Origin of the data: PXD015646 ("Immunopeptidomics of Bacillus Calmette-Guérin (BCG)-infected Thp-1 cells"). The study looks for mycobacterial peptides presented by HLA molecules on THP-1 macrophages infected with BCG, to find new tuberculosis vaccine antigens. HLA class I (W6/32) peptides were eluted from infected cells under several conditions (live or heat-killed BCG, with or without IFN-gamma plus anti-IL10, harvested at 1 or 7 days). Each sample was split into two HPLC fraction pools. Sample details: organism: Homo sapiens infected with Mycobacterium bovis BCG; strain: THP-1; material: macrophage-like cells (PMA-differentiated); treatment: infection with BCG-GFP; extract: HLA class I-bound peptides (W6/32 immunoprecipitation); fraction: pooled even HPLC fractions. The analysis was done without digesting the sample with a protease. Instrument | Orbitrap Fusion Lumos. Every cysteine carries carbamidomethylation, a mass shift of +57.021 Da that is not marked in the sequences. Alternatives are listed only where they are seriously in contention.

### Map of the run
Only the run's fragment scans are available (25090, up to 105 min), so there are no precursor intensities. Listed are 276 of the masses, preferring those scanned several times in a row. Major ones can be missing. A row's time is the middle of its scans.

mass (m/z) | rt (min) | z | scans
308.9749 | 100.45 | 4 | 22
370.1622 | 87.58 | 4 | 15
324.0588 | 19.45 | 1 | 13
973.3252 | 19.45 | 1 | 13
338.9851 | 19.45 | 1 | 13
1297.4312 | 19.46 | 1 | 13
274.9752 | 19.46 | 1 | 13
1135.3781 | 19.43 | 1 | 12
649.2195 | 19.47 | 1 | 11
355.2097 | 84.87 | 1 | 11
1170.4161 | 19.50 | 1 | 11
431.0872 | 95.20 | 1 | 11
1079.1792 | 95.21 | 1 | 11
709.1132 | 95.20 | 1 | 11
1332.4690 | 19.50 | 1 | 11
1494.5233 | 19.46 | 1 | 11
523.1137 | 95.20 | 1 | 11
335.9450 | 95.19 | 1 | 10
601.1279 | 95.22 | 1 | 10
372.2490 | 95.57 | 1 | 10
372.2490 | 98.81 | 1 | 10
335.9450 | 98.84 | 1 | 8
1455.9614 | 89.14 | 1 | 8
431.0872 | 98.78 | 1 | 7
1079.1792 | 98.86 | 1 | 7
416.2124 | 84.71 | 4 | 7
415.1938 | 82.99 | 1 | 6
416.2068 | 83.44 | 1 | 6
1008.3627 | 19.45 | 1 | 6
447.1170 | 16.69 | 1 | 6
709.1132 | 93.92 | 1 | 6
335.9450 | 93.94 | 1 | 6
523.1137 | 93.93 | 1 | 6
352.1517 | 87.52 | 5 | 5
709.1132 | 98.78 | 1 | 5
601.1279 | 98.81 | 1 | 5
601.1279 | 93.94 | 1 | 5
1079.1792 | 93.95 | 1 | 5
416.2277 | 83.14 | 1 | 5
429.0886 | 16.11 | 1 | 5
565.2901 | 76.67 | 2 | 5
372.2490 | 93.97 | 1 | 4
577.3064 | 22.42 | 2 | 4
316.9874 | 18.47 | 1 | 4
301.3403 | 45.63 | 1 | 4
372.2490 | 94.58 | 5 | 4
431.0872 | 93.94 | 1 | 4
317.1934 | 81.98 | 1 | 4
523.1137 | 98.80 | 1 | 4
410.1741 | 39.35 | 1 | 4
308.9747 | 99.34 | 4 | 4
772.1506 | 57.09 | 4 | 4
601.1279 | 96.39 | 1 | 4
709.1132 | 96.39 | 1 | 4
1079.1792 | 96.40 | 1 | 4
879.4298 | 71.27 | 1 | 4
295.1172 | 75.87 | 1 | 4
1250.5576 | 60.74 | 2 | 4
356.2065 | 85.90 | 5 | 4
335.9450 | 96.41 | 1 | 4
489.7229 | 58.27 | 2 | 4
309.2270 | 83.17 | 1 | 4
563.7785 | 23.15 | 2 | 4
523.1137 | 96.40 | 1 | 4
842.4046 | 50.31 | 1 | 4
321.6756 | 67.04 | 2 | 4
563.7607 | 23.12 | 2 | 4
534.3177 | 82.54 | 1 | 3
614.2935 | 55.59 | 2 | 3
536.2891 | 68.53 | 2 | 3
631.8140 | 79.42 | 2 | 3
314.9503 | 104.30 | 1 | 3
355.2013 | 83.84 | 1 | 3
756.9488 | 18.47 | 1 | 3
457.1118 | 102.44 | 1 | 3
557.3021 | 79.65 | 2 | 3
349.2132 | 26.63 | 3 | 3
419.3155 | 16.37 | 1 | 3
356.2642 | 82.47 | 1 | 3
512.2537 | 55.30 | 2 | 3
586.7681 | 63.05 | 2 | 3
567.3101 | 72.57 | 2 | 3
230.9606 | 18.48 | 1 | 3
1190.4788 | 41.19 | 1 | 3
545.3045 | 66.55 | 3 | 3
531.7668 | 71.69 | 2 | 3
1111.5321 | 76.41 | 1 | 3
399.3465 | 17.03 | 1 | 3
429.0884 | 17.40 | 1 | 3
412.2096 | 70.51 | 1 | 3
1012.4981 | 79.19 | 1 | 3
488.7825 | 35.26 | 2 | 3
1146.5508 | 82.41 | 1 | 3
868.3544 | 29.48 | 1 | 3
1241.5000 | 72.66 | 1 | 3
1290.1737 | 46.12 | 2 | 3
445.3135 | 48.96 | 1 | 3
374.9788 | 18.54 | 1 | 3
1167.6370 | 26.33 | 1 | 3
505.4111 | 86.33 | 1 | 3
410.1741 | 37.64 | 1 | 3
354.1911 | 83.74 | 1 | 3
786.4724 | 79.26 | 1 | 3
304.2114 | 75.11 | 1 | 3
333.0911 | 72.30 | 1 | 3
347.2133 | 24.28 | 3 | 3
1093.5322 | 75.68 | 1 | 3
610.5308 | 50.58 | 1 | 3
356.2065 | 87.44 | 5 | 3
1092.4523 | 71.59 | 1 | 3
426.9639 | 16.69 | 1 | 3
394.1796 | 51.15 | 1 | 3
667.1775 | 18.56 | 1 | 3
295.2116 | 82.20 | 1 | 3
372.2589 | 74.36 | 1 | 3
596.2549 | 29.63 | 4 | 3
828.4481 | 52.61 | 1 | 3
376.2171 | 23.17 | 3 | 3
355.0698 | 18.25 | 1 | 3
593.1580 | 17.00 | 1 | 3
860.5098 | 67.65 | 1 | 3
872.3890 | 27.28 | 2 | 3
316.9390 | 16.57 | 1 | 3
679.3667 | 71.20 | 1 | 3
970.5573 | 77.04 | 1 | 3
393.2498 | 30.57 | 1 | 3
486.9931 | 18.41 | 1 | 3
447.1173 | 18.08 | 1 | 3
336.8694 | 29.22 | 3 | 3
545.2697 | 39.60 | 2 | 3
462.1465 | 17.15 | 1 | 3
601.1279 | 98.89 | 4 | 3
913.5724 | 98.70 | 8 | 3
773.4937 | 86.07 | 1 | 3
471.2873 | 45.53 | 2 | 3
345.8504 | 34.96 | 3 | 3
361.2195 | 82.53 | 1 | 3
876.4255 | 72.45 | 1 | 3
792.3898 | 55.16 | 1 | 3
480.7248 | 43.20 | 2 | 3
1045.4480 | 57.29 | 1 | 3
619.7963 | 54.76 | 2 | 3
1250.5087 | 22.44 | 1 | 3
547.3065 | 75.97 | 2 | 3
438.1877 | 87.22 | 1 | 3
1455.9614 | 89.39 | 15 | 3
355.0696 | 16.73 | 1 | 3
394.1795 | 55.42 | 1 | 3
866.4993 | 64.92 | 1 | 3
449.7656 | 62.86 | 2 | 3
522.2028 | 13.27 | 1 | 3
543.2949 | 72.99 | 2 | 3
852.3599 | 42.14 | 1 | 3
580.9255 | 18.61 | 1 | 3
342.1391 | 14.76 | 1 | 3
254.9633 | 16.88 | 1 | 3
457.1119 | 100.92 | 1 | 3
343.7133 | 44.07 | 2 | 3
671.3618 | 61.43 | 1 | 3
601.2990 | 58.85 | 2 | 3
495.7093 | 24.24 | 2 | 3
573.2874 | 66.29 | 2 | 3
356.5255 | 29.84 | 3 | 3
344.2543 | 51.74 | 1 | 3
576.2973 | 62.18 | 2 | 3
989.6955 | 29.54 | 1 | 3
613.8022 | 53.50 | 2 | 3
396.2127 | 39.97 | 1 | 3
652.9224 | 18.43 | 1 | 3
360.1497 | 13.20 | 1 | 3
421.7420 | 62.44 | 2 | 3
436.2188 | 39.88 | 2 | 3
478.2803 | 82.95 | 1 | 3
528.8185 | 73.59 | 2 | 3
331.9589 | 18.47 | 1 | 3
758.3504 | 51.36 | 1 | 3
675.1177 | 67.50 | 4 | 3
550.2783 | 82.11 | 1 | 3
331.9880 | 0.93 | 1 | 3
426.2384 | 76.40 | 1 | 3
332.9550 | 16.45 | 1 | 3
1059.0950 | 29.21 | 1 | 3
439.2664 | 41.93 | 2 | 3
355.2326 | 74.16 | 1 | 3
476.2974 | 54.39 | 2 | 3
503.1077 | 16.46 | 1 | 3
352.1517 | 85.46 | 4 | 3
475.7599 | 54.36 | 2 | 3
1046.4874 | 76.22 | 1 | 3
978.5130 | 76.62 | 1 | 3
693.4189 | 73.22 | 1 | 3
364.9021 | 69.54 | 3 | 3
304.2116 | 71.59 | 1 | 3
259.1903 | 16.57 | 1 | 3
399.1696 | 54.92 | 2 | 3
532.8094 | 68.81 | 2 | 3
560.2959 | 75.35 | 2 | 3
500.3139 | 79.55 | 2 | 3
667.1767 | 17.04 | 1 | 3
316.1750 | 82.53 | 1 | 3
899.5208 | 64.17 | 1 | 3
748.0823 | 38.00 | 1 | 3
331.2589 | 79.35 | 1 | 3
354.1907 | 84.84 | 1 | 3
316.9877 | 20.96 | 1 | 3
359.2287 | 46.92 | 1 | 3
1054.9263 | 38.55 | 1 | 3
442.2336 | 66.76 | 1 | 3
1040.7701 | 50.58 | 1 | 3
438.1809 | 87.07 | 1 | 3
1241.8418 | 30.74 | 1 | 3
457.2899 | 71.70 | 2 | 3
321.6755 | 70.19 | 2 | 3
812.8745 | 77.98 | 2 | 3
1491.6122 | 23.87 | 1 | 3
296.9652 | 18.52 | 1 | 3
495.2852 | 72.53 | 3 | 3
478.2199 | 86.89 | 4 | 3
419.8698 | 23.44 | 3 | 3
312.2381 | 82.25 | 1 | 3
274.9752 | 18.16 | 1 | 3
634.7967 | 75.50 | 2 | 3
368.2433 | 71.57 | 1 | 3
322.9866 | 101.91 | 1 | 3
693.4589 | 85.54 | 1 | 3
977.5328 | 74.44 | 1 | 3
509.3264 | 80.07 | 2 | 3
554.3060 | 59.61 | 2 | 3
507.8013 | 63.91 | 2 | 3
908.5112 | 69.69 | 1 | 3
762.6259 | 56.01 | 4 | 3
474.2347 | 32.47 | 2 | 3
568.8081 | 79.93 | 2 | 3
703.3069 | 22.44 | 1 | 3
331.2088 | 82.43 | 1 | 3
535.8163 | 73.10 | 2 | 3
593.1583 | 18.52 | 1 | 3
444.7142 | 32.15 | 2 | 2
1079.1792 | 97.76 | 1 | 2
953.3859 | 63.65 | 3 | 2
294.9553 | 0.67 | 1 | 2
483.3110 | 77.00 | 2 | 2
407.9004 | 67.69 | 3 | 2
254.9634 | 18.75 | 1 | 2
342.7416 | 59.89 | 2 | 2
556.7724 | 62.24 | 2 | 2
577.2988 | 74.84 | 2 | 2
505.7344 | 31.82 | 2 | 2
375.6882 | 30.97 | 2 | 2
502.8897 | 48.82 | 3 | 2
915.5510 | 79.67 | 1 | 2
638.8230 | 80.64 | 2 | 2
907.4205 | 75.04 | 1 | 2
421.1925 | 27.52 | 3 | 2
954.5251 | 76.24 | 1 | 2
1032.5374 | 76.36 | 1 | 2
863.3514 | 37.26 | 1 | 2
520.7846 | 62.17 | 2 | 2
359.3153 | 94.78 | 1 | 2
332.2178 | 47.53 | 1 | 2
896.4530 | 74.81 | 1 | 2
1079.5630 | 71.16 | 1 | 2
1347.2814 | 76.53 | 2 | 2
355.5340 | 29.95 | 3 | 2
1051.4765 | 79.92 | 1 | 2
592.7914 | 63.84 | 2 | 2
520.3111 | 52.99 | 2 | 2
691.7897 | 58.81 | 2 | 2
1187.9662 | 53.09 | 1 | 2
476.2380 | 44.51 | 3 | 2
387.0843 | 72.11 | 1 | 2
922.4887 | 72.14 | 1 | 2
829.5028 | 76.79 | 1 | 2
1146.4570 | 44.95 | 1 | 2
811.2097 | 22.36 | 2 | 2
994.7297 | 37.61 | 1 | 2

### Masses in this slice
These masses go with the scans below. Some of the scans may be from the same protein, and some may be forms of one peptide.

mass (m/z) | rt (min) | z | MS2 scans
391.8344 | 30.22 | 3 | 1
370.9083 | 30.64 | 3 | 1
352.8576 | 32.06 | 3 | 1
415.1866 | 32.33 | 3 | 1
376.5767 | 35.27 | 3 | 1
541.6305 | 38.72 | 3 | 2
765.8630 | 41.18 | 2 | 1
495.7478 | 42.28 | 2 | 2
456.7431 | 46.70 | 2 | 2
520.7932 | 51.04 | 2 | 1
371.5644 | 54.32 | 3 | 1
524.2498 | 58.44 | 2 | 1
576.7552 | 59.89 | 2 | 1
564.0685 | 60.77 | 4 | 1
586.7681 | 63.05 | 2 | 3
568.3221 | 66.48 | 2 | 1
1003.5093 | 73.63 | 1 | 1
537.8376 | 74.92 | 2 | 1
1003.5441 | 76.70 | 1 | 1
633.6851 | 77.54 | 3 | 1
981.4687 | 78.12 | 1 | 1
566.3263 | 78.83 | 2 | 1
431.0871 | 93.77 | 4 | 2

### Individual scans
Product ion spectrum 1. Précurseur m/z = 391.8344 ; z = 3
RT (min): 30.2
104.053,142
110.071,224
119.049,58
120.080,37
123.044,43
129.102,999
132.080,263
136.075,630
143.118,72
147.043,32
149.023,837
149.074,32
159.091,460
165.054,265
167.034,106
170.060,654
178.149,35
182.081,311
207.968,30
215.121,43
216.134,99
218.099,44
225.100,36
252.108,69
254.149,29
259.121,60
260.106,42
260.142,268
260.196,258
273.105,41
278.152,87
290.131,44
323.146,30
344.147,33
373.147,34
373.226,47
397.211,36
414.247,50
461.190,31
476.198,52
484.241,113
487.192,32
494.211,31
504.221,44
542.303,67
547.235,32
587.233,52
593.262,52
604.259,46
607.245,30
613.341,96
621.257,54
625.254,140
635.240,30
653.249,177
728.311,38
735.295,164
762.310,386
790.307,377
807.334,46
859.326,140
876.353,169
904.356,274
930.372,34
Labelled peaks:
y_1: 182.081
y_4: 504.221
y_6: 728.311
y_8^2: 494.211
b_6: 807.334
b_7^2: 461.190
y_4-17: 487.192
b_5-17: 653.249
b_6-17: 790.307
b_7-17: 904.356
a_2: 290.131
int. HNA: 323.146
int. SHHN: 476.198
immonium M: 104.053
immonium H: 110.071
immonium Y: 136.075
immonium W: 159.091
Candidate: WMQSHHNAY
Chance of being right: 99%
Could also be: none found
Source protein: Gem-associated protein 8 (GEMIN8, Q9NWZ8, Homo sapiens)

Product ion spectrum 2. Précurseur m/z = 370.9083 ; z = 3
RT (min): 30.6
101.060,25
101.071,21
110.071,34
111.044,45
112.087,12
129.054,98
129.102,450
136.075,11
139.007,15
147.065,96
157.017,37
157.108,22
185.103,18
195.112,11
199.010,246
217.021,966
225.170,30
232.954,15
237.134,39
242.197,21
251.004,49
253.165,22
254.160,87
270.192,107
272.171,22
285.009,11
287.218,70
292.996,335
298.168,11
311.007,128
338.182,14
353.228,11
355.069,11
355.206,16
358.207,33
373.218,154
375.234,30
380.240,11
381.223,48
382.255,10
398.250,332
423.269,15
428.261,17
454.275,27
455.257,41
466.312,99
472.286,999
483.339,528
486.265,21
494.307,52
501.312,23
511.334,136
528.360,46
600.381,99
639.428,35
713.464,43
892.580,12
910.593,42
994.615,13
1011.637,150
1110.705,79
Labelled peaks:
y_3: 375.234
y_4: 472.286
y_5: 600.381
y_6: 713.464
b_2: 270.192
b_3: 398.250
b_4: 511.334
b_5: 639.428
b_7: 892.580
y_3-17: 358.207
y_4-18: 454.275
y_4-17: 455.257
b_2-17: 253.165
b_3-18: 380.240
b_3-17: 381.223
b_4-17: 494.307
a_2: 242.197
a_4: 483.339
precursor: 1110.705
int. PRT: 355.206
int. KPR: 382.255
immonium Q: 101.071
immonium R-17: 112.087
Candidate: RLQLKPRTV
Chance of being right: 99%
Could also be: none found
Source protein: Eukaryotic translation initiation factor 4H (EIF4H, Q15056, Homo sapiens)

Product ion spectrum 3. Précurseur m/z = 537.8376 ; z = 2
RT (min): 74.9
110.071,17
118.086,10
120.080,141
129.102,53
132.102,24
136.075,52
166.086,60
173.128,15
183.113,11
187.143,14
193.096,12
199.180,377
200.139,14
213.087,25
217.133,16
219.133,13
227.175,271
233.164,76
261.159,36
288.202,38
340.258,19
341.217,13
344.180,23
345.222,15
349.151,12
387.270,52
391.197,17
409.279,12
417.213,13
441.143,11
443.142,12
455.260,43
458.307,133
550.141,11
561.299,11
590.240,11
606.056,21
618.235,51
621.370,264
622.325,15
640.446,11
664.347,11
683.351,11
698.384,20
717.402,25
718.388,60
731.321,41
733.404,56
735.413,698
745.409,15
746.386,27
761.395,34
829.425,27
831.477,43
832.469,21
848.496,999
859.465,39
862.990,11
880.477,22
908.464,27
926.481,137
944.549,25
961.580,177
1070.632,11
Labelled peaks:
y_1: 132.102
y_2: 288.202
y_3: 387.270
y_4: 458.307
y_5: 621.370
y_6: 735.413
y_7: 848.496
y_8: 961.580
b_2: 227.175
b_3: 340.258
y_6-17: 718.388
y_7-17: 831.477
y_8-17: 944.549
a_2: 199.180
int. LLN: 341.217
int. NYA: 349.151
int. LNY: 391.197
immonium Y: 136.075
Candidate: LLLNYAVRL
Chance of being right: 99%
Could also be: none found
Source protein: Polyribonucleotide 5'-hydroxyl-kinase Clp1 (CLP1, Q92989, Homo sapiens)

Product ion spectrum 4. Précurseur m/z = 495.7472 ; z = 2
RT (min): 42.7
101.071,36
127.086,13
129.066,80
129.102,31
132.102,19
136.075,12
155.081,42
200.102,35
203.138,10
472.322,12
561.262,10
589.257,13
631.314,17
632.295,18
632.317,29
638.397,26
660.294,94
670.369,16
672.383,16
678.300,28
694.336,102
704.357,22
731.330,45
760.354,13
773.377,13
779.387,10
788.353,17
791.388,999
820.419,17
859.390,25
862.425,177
Labelled peaks:
y_1: 132.102
y_2: 203.138
y_9: 704.357
y_10: 791.388
y_11: 862.425
b_2: 129.066
b_3: 200.102
b_9: 660.294
b_10: 731.330
b_11: 788.353
b_12: 859.390
y_10-18: 773.377
a_2: 101.071
a_9: 632.295
a_11: 760.354
Candidate: GAASAASSGAGAL
Chance of being right: 75%
Could also be: QASSPPYGAL (prob. 15%)

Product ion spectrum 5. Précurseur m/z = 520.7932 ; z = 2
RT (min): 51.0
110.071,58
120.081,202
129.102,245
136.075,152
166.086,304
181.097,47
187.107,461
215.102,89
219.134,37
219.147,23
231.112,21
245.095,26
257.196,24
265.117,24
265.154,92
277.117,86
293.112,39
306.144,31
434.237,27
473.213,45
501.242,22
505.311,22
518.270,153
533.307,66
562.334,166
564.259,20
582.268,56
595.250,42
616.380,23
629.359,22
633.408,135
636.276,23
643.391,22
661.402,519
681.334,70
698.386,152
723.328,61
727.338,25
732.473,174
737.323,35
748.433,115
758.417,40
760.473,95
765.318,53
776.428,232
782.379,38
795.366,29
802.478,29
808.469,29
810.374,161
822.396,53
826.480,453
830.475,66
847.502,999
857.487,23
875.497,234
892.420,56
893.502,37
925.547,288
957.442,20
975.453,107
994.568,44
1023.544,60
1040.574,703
Labelled peaks:
y_1: 166.086
y_2: 265.154
y_6: 698.386
y_7: 826.480
y_8: 925.547
b_2: 215.102
b_6: 629.359
b_7: 776.428
b_8: 875.497
y_7-18: 808.469
b_7-18: 758.417
b_8-18: 857.487
a_2: 187.107
a_7: 748.433
a_8: 847.502
precursor: 1040.574
int. TGF: 306.144
int. KTGF: 434.237
immonium F: 120.081
Candidate: DVKKTGFVF
Chance of being right: 99%
Could also be: none found
Source protein: Reticulon-3 (RTN3, O95197, Homo sapiens)

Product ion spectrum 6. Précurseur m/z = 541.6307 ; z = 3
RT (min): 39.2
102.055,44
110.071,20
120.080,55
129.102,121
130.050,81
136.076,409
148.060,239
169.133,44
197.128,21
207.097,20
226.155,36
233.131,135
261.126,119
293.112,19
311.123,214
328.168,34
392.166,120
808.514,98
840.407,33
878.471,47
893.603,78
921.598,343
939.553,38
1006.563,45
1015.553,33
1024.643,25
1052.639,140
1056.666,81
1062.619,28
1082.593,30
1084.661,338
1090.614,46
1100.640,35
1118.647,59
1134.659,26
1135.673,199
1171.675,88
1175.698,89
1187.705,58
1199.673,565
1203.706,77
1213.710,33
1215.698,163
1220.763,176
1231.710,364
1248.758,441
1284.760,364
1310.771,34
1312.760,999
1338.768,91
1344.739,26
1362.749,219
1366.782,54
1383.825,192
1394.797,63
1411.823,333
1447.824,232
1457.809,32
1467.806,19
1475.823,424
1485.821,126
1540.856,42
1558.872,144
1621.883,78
Labelled peaks:
y_1: 148.060
y_2: 311.123
y_7: 878.471
y_8: 1006.563
y_9: 1134.659
y_10: 1231.710
y_11: 1362.749
b_2: 261.126
b_3: 392.166
b_8: 1015.553
b_10: 1199.673
b_11: 1312.760
b_12: 1475.823
y_1-18: 130.050
y_2-18: 293.112
y_10-18: 1213.710
y_11-18: 1344.739
b_2-64: 197.128
b_3-64: 328.168
b_10-64: 1135.673
b_11-64: 1248.758
b_12-64: 1411.823
b_12-18: 1457.809
a_2: 233.131
a_10: 1171.675
a_11: 1284.760
a_12: 1447.824
int. PK: 226.155
immonium E: 102.055
immonium Y: 136.076
Candidate: M(ox)LMPKKNRIAIYE
Chance of being right: 98%
Could also be: none found
Source protein: Small ribosomal subunit protein eS10 (RPS10, P46783, Homo sapiens)

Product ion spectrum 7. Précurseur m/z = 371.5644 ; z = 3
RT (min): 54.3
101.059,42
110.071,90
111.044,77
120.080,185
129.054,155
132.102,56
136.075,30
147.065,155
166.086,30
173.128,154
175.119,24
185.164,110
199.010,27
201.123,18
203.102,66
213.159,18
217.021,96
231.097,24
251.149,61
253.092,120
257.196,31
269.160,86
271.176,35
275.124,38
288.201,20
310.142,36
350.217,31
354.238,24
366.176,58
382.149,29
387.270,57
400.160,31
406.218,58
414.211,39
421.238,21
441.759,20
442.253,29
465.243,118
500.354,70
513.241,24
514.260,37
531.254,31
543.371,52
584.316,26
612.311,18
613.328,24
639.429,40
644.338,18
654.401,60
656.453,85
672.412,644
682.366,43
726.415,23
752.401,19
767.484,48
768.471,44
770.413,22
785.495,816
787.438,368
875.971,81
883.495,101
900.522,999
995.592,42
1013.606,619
Labelled peaks:
y_1: 132.102
y_2: 288.201
y_3: 387.270
y_4: 500.354
y_5: 656.453
y_6: 785.495
y_7: 900.522
y_8: 1013.606
b_2: 213.159
b_5: 613.328
b_6: 726.415
y_2-17: 271.176
y_5-17: 639.429
y_6-18: 767.484
y_6-17: 768.471
y_7-17: 883.495
y_7-18^2: 441.759
y_7-17^2: 442.253
y_8-18: 995.592
a_2: 185.164
int. LDER: 514.260
Candidate: VLDERLVRL
Chance of being right: 99%
Could also be: none found
Source protein: Tumor necrosis factor ligand superfamily member 14 (TNFSF14, O43557, Homo sapiens)

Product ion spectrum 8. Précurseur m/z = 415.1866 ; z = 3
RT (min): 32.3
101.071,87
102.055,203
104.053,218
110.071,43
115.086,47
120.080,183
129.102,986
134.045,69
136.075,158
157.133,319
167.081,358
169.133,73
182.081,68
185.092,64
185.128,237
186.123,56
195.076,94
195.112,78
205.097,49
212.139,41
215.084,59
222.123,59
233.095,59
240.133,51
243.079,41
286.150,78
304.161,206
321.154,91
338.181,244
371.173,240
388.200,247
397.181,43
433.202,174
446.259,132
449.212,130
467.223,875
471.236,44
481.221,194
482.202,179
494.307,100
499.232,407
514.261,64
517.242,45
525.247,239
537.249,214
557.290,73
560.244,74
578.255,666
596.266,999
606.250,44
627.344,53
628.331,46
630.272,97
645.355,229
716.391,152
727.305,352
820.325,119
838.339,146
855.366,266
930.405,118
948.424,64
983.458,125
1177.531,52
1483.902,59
Labelled peaks:
y_1: 182.081
y_2: 338.181
y_3: 467.223
y_4: 596.266
y_5: 727.305
y_6: 855.366
y_7: 983.458
b_4: 517.242
y_2-17: 321.154
y_3-18: 449.212
y_4-18: 578.255
y_6-17: 838.339
b_2-18: 243.079
b_3-18: 371.173
b_4-18: 499.232
b_5-18: 630.272
a_1: 102.055
a_2: 233.095
int. ER: 286.150
int. MKQ: 388.200
immonium Q: 101.071
immonium M: 104.053
immonium Y: 136.075
Candidate: EMKQMEERY
Chance of being right: 99%
Could also be: none found
Source protein: Protein Hook homolog 3 (HOOK3, Q86VS8, Homo sapiens)

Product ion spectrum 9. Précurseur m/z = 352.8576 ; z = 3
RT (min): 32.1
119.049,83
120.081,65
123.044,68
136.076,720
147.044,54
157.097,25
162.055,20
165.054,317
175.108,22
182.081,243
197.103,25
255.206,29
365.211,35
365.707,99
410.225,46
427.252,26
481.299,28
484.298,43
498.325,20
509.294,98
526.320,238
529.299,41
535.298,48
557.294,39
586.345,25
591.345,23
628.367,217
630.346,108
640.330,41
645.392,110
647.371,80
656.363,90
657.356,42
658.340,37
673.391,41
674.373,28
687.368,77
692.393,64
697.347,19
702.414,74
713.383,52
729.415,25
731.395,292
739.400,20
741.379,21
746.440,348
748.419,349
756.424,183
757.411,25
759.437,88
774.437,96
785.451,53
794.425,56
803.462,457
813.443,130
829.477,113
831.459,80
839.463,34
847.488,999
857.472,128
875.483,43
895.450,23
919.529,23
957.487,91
Labelled peaks:
y_1: 182.081
y_8: 957.487
b_2: 157.097
b_5: 526.320
b_6: 673.391
b_7: 774.437
b_8: 875.483
b_5-17: 509.294
b_6-17: 656.363
b_7-18: 756.424
b_7-17: 757.411
b_8-18: 857.472
a_5: 498.325
a_6: 645.392
a_7: 746.440
a_8: 847.488
int. GRGR: 427.252
immonium F: 120.081
immonium Y: 136.076
Candidate: VGRGRFTTY
Chance of being right: 99%
Could also be: none found
Source protein: Sorting nexin-3 (SNX3, O60493, Homo sapiens)

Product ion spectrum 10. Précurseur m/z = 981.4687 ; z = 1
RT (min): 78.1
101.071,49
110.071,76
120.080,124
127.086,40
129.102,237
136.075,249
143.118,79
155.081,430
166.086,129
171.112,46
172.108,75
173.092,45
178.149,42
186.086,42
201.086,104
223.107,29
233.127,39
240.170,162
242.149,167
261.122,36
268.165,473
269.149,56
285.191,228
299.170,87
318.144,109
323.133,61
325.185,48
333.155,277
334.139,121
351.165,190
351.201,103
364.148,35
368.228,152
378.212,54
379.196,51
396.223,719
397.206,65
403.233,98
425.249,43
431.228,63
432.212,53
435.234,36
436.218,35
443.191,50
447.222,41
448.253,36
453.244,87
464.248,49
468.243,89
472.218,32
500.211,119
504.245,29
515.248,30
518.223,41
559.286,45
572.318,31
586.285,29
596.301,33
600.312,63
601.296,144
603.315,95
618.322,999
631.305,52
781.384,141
Labelled peaks:
y_1: 166.086
y_2: 223.107
y_3: 351.165
y_4: 464.248
y_6: 618.322
y_7: 781.384
b_2: 201.086
b_3: 364.148
b_5: 518.223
b_6: 631.305
y_3-18: 333.155
y_4-17: 447.222
y_5-17: 504.245
y_6-17: 601.296
b_4-18: 443.191
b_5-18: 500.211
a_2: 173.092
a_6: 603.315
int. PGL: 268.165
int. GLQ: 299.170
int. YPG: 318.144
int. PGLQ: 396.223
int. YPGL: 431.228
int. PGLQG: 453.244
immonium Q: 101.071
immonium F: 120.080
immonium Y: 136.075
Candidate: EAYPGLQGF
Chance of being right: 99%
Could also be: none found
Source protein: Macrophage colony-stimulating factor 1 receptor (CSF1R, P07333, Homo sapiens)

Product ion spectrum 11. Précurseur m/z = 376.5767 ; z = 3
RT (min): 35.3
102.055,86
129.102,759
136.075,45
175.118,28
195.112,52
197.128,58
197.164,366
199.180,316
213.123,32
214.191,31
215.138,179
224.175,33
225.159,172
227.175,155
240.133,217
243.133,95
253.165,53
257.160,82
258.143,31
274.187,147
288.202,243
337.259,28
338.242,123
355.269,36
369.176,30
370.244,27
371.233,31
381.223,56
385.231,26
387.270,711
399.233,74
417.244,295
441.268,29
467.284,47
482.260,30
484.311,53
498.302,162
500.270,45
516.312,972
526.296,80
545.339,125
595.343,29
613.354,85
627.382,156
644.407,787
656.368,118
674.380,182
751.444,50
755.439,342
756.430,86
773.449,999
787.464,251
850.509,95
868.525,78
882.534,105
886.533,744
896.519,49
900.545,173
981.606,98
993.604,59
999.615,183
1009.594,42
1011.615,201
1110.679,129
Labelled peaks:
y_2: 274.187
y_3: 387.270
y_4: 516.312
y_5: 644.407
y_6: 773.449
y_7: 886.533
y_8: 999.615
b_3: 355.269
b_4: 484.311
y_2-17: 257.160
y_3-17: 370.244
y_4-18: 498.302
y_5-17: 627.382
y_6-18: 755.439
y_7-18: 868.525
y_8-18: 981.606
b_2-18: 224.175
b_2-17: 225.159
b_3-18: 337.259
b_3-17: 338.242
b_4-17: 467.284
b_8-17: 993.604
a_2: 214.191
int. IL-28: 199.180
int. LE-28: 215.138
int. IL: 227.175
int. EK-18: 240.133
int. LE: 243.133
int. EK: 258.143
int. EIR-18: 381.223
int. EIR: 399.233
int. LEKE: 500.270
immonium E: 102.055
Candidate: KILEKEIRV
Chance of being right: 99%
Could also be: none found
Source protein: Hyaluronan mediated motility receptor (HMMR, O75330, Homo sapiens)

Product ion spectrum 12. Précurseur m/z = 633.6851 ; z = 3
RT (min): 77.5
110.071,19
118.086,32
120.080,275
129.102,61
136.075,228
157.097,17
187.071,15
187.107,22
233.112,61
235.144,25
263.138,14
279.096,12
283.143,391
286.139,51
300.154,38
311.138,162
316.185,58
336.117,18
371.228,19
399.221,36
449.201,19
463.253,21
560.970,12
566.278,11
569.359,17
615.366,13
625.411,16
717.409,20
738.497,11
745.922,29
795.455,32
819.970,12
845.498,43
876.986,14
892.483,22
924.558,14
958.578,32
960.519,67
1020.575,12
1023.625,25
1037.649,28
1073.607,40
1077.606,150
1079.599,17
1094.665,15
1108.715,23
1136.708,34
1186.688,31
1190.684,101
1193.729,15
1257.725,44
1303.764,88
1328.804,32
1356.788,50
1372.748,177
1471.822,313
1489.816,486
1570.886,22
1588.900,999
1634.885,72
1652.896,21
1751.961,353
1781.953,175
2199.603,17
Labelled peaks:
y_1: 118.086
y_2: 233.112
y_5: 566.278
y_8: 892.483
y_9: 1020.575
y_10: 1077.606
y_11: 1190.684
y_12: 1303.764
y_14: 1489.816
y_15: 1588.900
y_16: 1751.961
b_2: 311.138
b_16: 1781.953
y_14-18: 1471.822
y_15-18: 1570.886
a_2: 283.143
int. VG-28: 129.102
int. VG: 157.097
int. GE: 187.071
int. YV-28: 235.144
int. YV: 263.138
int. YD: 279.096
int. VGE: 286.139
int. GEI: 300.154
int. GYD: 336.117
int. VGEI: 399.221
int. YVGE: 449.201
immonium F: 120.080
immonium Y: 136.075
Candidate: FYVGEIIGKRGIIGYDV
Chance of being right: 99%
Could also be: none found
Source protein: ATP synthase F(0) complex subunit g, mitochondrial (ATP5MG, O75964, Homo sapiens)

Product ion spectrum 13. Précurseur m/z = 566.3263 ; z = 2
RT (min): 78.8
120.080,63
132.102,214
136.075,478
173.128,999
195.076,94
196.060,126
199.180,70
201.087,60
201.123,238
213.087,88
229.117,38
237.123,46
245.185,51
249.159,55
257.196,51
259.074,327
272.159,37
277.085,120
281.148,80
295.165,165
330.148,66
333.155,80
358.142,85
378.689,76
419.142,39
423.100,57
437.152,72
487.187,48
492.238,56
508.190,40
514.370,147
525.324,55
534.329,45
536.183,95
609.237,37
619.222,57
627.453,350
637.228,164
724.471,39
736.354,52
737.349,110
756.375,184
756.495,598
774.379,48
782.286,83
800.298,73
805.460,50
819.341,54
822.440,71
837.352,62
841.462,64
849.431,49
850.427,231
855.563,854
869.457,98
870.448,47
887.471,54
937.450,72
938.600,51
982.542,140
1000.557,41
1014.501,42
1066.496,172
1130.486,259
Labelled peaks:
y_1: 132.102
y_2: 245.185
y_4: 514.370
y_5: 627.453
y_6: 756.495
y_7: 855.563
b_2: 277.085
b_6: 774.379
b_7: 887.471
y_8-64: 938.600
b_2-64: 213.087
b_2-18: 259.074
b_3-18: 358.142
b_4-18: 487.187
b_6-18: 756.375
b_6-18^2: 378.689
b_7-18: 869.457
b_8-18: 982.542
precursor-64^2: 534.329
int. VE-28: 201.123
int. VE: 229.117
Candidate: EM(ox)VELRILL
Chance of being right: 99%
Could also be: none found
Source protein: Heterogeneous nuclear ribonucleoprotein K (HNRNPK, P61978, Homo sapiens)

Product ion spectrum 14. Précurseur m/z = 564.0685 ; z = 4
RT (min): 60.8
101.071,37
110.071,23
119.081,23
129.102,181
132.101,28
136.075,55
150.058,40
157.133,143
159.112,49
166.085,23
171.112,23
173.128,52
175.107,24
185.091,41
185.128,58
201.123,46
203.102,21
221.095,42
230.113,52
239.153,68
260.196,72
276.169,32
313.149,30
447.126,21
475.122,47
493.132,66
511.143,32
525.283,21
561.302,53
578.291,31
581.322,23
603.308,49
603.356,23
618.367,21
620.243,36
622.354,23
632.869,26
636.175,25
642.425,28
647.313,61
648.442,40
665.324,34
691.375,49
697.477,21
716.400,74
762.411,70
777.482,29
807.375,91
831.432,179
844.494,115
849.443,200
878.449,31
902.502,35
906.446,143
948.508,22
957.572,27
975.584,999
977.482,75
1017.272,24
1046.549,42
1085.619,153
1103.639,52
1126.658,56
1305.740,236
Labelled peaks:
y_1: 132.101
y_2: 260.196
y_5: 648.442
y_6: 777.482
y_8: 975.584
y_9: 1103.639
y_11: 1305.740
b_2: 185.128
b_7: 691.375
b_8: 762.411
b_9: 849.443
b_10: 948.508
b_11^2: 525.283
y_8-18: 957.572
b_9-18: 831.432
a_2: 157.133
int. VT-28: 173.128
int. TT-28: 175.107
int. TT-18: 185.091
int. VT: 201.123
int. TT: 203.102
int. TQ: 230.113
int. FK: 276.169
int. PTEFK: 603.308
immonium Q: 101.071
Candidate: ALFKSSGASVTTQPTEFKIKL
Chance of being right: 99%
Could also be: none found
Source protein: Polymerase delta-interacting protein 3 (POLDIP3, Q9BY77, Homo sapiens)

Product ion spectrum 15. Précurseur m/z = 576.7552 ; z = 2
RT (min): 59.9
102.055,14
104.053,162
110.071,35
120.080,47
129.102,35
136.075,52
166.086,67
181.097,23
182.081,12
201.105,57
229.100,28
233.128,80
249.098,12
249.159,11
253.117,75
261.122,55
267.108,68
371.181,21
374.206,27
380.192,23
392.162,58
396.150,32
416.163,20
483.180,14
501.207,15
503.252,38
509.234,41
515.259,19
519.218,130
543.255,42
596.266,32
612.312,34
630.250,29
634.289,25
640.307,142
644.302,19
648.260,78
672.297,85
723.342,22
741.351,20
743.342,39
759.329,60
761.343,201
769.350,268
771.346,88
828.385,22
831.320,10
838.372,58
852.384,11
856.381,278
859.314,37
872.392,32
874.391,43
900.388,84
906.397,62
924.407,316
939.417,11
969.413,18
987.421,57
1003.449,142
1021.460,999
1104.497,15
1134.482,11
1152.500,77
Labelled peaks:
y_1: 166.086
y_2: 253.117
y_4: 519.218
y_5: 648.260
y_6: 761.343
y_7: 924.407
y_8: 1021.460
b_2: 229.100
b_3: 392.162
b_5: 634.289
b_6: 771.346
b_7: 900.388
b_8: 987.421
y_4-18: 501.207
y_5-18: 630.250
y_7-18: 906.397
y_8-18: 1003.449
b_8-18: 969.413
a_2: 201.105
a_7: 872.392
precursor: 1152.500
int. PY-28: 233.128
int. EH-18: 249.098
int. PY: 261.122
int. EH: 267.108
int. PYL: 374.206
int. LEH: 380.192
int. EHE: 396.150
int. EHES: 483.180
int. PYLE: 503.252
int. LEHE: 509.234
int. YLEH: 543.255
int. PYLEH: 640.307
int. PYLEHE: 769.350
immonium E: 102.055
immonium M: 104.053
immonium H: 110.071
immonium F: 120.080
immonium Y: 136.075
Candidate: MPYLEHESF
Chance of being right: 99%
Could also be: none found
Source protein: Cell division cycle 7-related protein kinase (CDC7, O00311, Homo sapiens)

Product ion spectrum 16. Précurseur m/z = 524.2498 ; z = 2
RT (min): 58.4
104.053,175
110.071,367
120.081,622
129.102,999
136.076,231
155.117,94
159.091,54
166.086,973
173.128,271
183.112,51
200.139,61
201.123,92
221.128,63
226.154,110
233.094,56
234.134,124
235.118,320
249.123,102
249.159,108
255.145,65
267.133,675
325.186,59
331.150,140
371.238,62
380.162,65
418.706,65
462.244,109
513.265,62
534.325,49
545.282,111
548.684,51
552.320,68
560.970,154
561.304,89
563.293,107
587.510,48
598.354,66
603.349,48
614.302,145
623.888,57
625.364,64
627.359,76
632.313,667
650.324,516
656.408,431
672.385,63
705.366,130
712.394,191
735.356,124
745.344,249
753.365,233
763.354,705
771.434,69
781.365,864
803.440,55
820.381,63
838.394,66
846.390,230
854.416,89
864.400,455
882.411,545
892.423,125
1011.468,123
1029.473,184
Labelled peaks:
y_1: 166.086
y_2: 267.133
b_2: 235.118
b_4: 462.244
b_5: 563.293
b_6: 650.324
b_7: 781.365
b_8: 882.411
y_2-18: 249.123
y_3-18: 380.162
y_8-18: 892.423
b_3-18: 331.150
b_5-18: 545.282
b_6-18: 632.313
b_7-18: 763.354
b_8-18: 864.400
a_7: 753.365
a_8: 854.416
int. MT: 233.094
int. PNL: 325.186
int. PNLTS: 513.265
immonium M: 104.053
immonium H: 110.071
immonium F: 120.081
Candidate: HPNLTSMTF
Chance of being right: 99%
Could also be: none found
Source protein: Leucyl-cystinyl aminopeptidase (LNPEP, Q9UIQ6, Homo sapiens)

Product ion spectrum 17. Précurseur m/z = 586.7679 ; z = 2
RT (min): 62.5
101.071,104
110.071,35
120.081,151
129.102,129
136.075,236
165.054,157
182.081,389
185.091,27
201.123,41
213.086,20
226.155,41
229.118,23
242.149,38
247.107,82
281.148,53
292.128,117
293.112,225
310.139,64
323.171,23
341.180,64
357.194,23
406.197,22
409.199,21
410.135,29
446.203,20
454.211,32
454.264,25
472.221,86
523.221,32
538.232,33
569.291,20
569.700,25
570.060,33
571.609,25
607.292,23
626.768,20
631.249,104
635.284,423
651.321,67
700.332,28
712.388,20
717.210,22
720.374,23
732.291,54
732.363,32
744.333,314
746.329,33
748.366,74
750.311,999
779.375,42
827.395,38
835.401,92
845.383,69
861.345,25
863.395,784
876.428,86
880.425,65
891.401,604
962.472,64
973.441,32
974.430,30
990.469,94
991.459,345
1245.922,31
Labelled peaks:
y_1: 182.081
y_2: 310.139
b_2: 213.086
b_3: 341.180
b_4: 472.221
b_5: 635.284
b_6: 750.311
b_7: 863.395
b_8: 991.459
y_2-18: 292.128
y_2-17: 293.112
y_3-17: 406.197
b_3-18: 323.171
b_4-18: 454.211
b_7-18: 845.383
b_8-18: 973.441
b_8-17: 974.430
a_2: 185.091
a_5: 607.292
a_7: 835.401
int. DL-28: 201.123
int. PK: 226.155
int. DL: 229.118
int. LQ: 242.149
int. PKM: 357.194
int. MYD: 410.135
int. MYDL: 523.221
int. KMYD: 538.232
int. PKMYDL: 748.366
immonium Q: 101.071
immonium Y: 136.075
Candidate: DPKMYDLQY
Chance of being right: 99%
Could also be: none found
Source protein: E3 SUMO-protein ligase CBX4 (CBX4, O00257, Homo sapiens)

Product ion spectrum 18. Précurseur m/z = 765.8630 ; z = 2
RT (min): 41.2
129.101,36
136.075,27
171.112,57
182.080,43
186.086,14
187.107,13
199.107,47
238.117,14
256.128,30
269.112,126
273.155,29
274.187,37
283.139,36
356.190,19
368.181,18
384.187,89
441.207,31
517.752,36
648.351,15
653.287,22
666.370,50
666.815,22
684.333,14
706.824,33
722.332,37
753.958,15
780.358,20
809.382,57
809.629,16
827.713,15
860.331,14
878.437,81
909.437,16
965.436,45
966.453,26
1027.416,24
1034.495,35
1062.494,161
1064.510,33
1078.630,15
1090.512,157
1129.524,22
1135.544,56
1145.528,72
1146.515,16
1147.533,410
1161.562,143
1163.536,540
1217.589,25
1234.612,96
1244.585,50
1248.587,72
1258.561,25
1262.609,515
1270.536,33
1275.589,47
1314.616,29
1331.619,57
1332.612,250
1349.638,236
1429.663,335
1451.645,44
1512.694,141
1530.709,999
Labelled peaks:
y_1: 182.080
y_2: 269.112
y_3: 368.181
y_6: 722.332
y_7: 878.437
y_9: 1090.512
y_10: 1147.533
y_11: 1275.589
y_12: 1332.612
y_12^2: 666.815
y_13: 1429.663
b_2: 199.107
b_3: 256.128
b_4: 384.187
b_5: 441.207
b_7: 653.287
b_8: 809.382
b_10: 1034.495
b_10^2: 517.752
b_11: 1163.536
b_12: 1262.609
b_13: 1349.638
y_10-18: 1129.524
y_11-17: 1258.561
y_13-17^2: 706.824
b_3-18: 238.117
b_11-18: 1145.528
b_11-17: 1146.515
b_12-18: 1244.585
b_13-18: 1331.619
a_2: 171.112
a_4: 356.190
a_11: 1135.544
a_12: 1234.612
precursor: 1530.709
int. GQ: 186.086
int. VS: 187.107
int. PGQ: 283.139
immonium Y: 136.075
Candidate: TPGQGPDRPQEVSY
Chance of being right: 99%
Could also be: none found
Source protein: Glycogen synthase kinase-3 beta (GSK3B, P49841, Homo sapiens)

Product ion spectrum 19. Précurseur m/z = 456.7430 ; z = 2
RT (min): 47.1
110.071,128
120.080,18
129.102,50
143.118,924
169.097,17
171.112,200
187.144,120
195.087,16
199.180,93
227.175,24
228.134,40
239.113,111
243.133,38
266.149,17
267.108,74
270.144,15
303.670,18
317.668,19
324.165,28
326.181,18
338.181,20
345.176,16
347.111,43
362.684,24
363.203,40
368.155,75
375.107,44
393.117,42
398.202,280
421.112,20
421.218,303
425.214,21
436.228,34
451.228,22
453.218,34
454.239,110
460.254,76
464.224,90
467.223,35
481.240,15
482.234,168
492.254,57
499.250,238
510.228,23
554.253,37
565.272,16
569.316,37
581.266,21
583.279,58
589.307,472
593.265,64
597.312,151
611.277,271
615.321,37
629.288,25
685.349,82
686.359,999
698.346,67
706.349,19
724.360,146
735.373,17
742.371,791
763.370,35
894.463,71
Labelled peaks:
y_3: 398.202
y_4: 499.250
y_6: 685.349
y_7: 742.371
b_2: 171.112
b_3: 228.134
y_2-18: 243.133
y_4-18: 481.240
y_7-18: 724.360
y_7-18^2: 362.684
b_7-18^2: 317.668
b_8-18: 763.370
a_2: 143.118
int. TH: 239.113
int. HE: 267.108
int. VTH: 338.181
int. GSVT: 345.176
int. THE: 368.155
int. SVTH: 425.214
int. VTHE: 467.223
immonium H: 110.071
Candidate: GLGSVTHEL
Chance of being right: 95%
Could also be: none found
Source protein: Diamine oxidase [copper-containing] (AOC1, P19801, Homo sapiens)

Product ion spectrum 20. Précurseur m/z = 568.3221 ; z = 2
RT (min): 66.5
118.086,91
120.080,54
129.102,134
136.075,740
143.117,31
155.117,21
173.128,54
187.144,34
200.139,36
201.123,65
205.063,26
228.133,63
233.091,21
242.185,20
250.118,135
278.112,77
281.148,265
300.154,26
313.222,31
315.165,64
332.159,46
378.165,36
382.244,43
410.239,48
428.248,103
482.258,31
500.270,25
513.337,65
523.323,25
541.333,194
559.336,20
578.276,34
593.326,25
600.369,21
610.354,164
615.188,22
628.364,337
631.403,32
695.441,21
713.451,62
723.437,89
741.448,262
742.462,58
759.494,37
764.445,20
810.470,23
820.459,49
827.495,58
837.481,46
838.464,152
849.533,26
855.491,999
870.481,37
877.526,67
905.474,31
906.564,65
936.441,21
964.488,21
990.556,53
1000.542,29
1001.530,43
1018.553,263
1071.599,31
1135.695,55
Labelled peaks:
y_1: 118.086
y_2: 281.148
b_2: 242.185
b_3: 313.222
b_4: 428.248
b_5: 541.333
b_6: 628.364
b_7: 741.448
b_8: 855.491
b_9: 1018.553
y_3-17: 378.165
y_5-17: 578.276
b_4-18: 410.239
b_5-18: 523.323
b_6-18: 610.354
b_7-18: 723.437
b_8-18: 837.481
b_8-17: 838.464
b_9-18: 1000.542
b_9-17: 1001.530
a_5: 513.337
a_6: 600.369
a_7: 713.451
a_8: 827.495
a_9: 990.556
int. IS-28: 173.128
int. IN-28: 200.139
int. IS: 201.123
int. IN: 228.133
int. NY-28: 250.118
int. NY: 278.112
int. LAD: 300.154
int. SIN: 315.165
immonium Y: 136.075
Candidate: KLADISINYV
Chance of being right: 99%
Could also be: none found
Source protein: E3 ubiquitin-protein ligase listerin (LTN1, O94822, Homo sapiens)

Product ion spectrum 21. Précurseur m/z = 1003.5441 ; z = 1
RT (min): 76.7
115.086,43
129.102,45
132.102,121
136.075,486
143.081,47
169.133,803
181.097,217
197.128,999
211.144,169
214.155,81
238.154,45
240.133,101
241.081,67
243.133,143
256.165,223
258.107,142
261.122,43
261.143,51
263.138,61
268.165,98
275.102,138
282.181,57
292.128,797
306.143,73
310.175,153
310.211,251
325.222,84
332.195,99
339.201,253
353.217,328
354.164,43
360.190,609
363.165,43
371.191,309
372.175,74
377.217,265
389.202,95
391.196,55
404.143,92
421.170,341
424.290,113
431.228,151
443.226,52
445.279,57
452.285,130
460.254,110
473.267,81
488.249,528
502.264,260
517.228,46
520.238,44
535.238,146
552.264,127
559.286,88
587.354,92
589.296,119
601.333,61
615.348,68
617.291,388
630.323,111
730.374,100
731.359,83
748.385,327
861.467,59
Labelled peaks:
y_1: 132.102
y_2: 261.143
y_3: 389.202
y_4: 552.264
y_6: 748.385
y_7: 861.467
b_2: 143.081
b_3: 256.165
b_4: 353.217
b_5: 452.285
b_6: 615.348
y_2-18: 243.133
y_3-18: 371.191
y_4-17: 535.238
y_6-18: 730.374
y_6-17: 731.359
a_2: 115.086
a_4: 325.222
a_5: 424.290
a_6: 587.354
int. ALP: 282.181
int. LPV: 310.211
int. PVY: 360.190
int. VYQ: 391.196
int. YQE: 421.170
int. PVYQ: 488.249
int. VYQE: 520.238
int. PVYQE: 617.291
immonium Y: 136.075
Candidate: AALPVYQEL
Chance of being right: 99%
Could also be: none found
Source protein: Integrin beta-7 (ITGB7, P26010, Homo sapiens)

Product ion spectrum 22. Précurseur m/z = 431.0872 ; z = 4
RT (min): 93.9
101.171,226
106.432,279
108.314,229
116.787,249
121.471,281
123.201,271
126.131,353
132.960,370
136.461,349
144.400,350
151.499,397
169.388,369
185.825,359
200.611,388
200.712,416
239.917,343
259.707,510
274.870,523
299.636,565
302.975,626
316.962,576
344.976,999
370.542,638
Labelled peaks: none
Candidate: no confident match

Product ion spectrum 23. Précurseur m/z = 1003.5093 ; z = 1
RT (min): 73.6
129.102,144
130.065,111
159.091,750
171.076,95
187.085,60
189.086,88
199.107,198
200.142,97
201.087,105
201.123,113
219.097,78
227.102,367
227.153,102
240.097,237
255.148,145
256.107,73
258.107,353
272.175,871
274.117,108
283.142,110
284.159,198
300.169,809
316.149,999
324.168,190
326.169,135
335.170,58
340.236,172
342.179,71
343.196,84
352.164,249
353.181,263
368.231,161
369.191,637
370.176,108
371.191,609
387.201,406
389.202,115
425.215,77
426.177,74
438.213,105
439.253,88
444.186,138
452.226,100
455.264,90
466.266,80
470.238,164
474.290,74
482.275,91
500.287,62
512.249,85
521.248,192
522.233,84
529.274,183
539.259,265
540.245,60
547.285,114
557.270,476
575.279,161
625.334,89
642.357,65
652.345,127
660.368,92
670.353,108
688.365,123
Labelled peaks:
y_2: 219.097
y_3: 316.149
b_2: 300.169
b_3: 387.201
b_5: 575.279
b_6: 688.365
y_2-18: 201.087
b_4-18: 470.238
b_5-18: 557.270
b_6-18: 670.353
a_2: 272.175
a_5: 547.285
a_6: 660.368
int. LSTS: 389.202
immonium W: 159.091
Candidate: WLSTSIPEA
Chance of being right: 99%
Could also be: none found
Source protein: Fatty acid synthase (FASN, P49327, Homo sapiens)

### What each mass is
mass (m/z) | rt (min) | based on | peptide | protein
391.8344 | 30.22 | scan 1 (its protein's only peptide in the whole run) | WMQSHHNAY | GEMIN8 (rests on one peptide)
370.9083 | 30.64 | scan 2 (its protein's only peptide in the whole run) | RLQLKPRTV | EIF4H (rests on one peptide)
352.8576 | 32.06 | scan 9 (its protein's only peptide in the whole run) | VGRGRFTTY | SNX3 (rests on one peptide)
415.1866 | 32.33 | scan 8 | EMKQMEERY | HOOK3
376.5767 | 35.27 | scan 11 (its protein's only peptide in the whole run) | KILEKEIRV | HMMR (rests on one peptide)
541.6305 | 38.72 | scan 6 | M(ox)LMPKKNRIAIYE | RPS10
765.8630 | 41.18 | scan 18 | TPGQGPDRPQEVSY | GSK3B
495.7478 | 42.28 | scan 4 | GAASAASSGAGAL (uncertain) | -
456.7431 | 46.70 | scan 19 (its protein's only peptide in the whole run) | GLGSVTHEL | AOC1 (rests on one peptide)
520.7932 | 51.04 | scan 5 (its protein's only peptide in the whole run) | DVKKTGFVF | RTN3 (rests on one peptide)
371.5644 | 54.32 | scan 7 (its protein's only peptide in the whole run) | VLDERLVRL | TNFSF14 (rests on one peptide)
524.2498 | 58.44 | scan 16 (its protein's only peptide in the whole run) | HPNLTSMTF | LNPEP (rests on one peptide)
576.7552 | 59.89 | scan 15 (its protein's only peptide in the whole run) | MPYLEHESF | CDC7 (rests on one peptide)
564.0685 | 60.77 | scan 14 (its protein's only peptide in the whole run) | ALFKSSGASVTTQPTEFKIKL | POLDIP3 (rests on one peptide)
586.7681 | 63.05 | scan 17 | DPKMYDLQY | CBX4
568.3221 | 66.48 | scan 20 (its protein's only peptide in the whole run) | KLADISINYV | LTN1 (rests on one peptide)
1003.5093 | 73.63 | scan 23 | WLSTSIPEA | FASN
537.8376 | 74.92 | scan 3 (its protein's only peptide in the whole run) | LLLNYAVRL | CLP1 (rests on one peptide)
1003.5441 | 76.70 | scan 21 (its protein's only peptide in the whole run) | AALPVYQEL | ITGB7 (rests on one peptide)
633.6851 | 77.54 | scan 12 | FYVGEIIGKRGIIGYDV | ATP5MG
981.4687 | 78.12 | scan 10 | EAYPGLQGF | CSF1R
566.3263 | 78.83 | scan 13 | EM(ox)VELRILL | HNRNPK
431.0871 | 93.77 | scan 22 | unassigned | -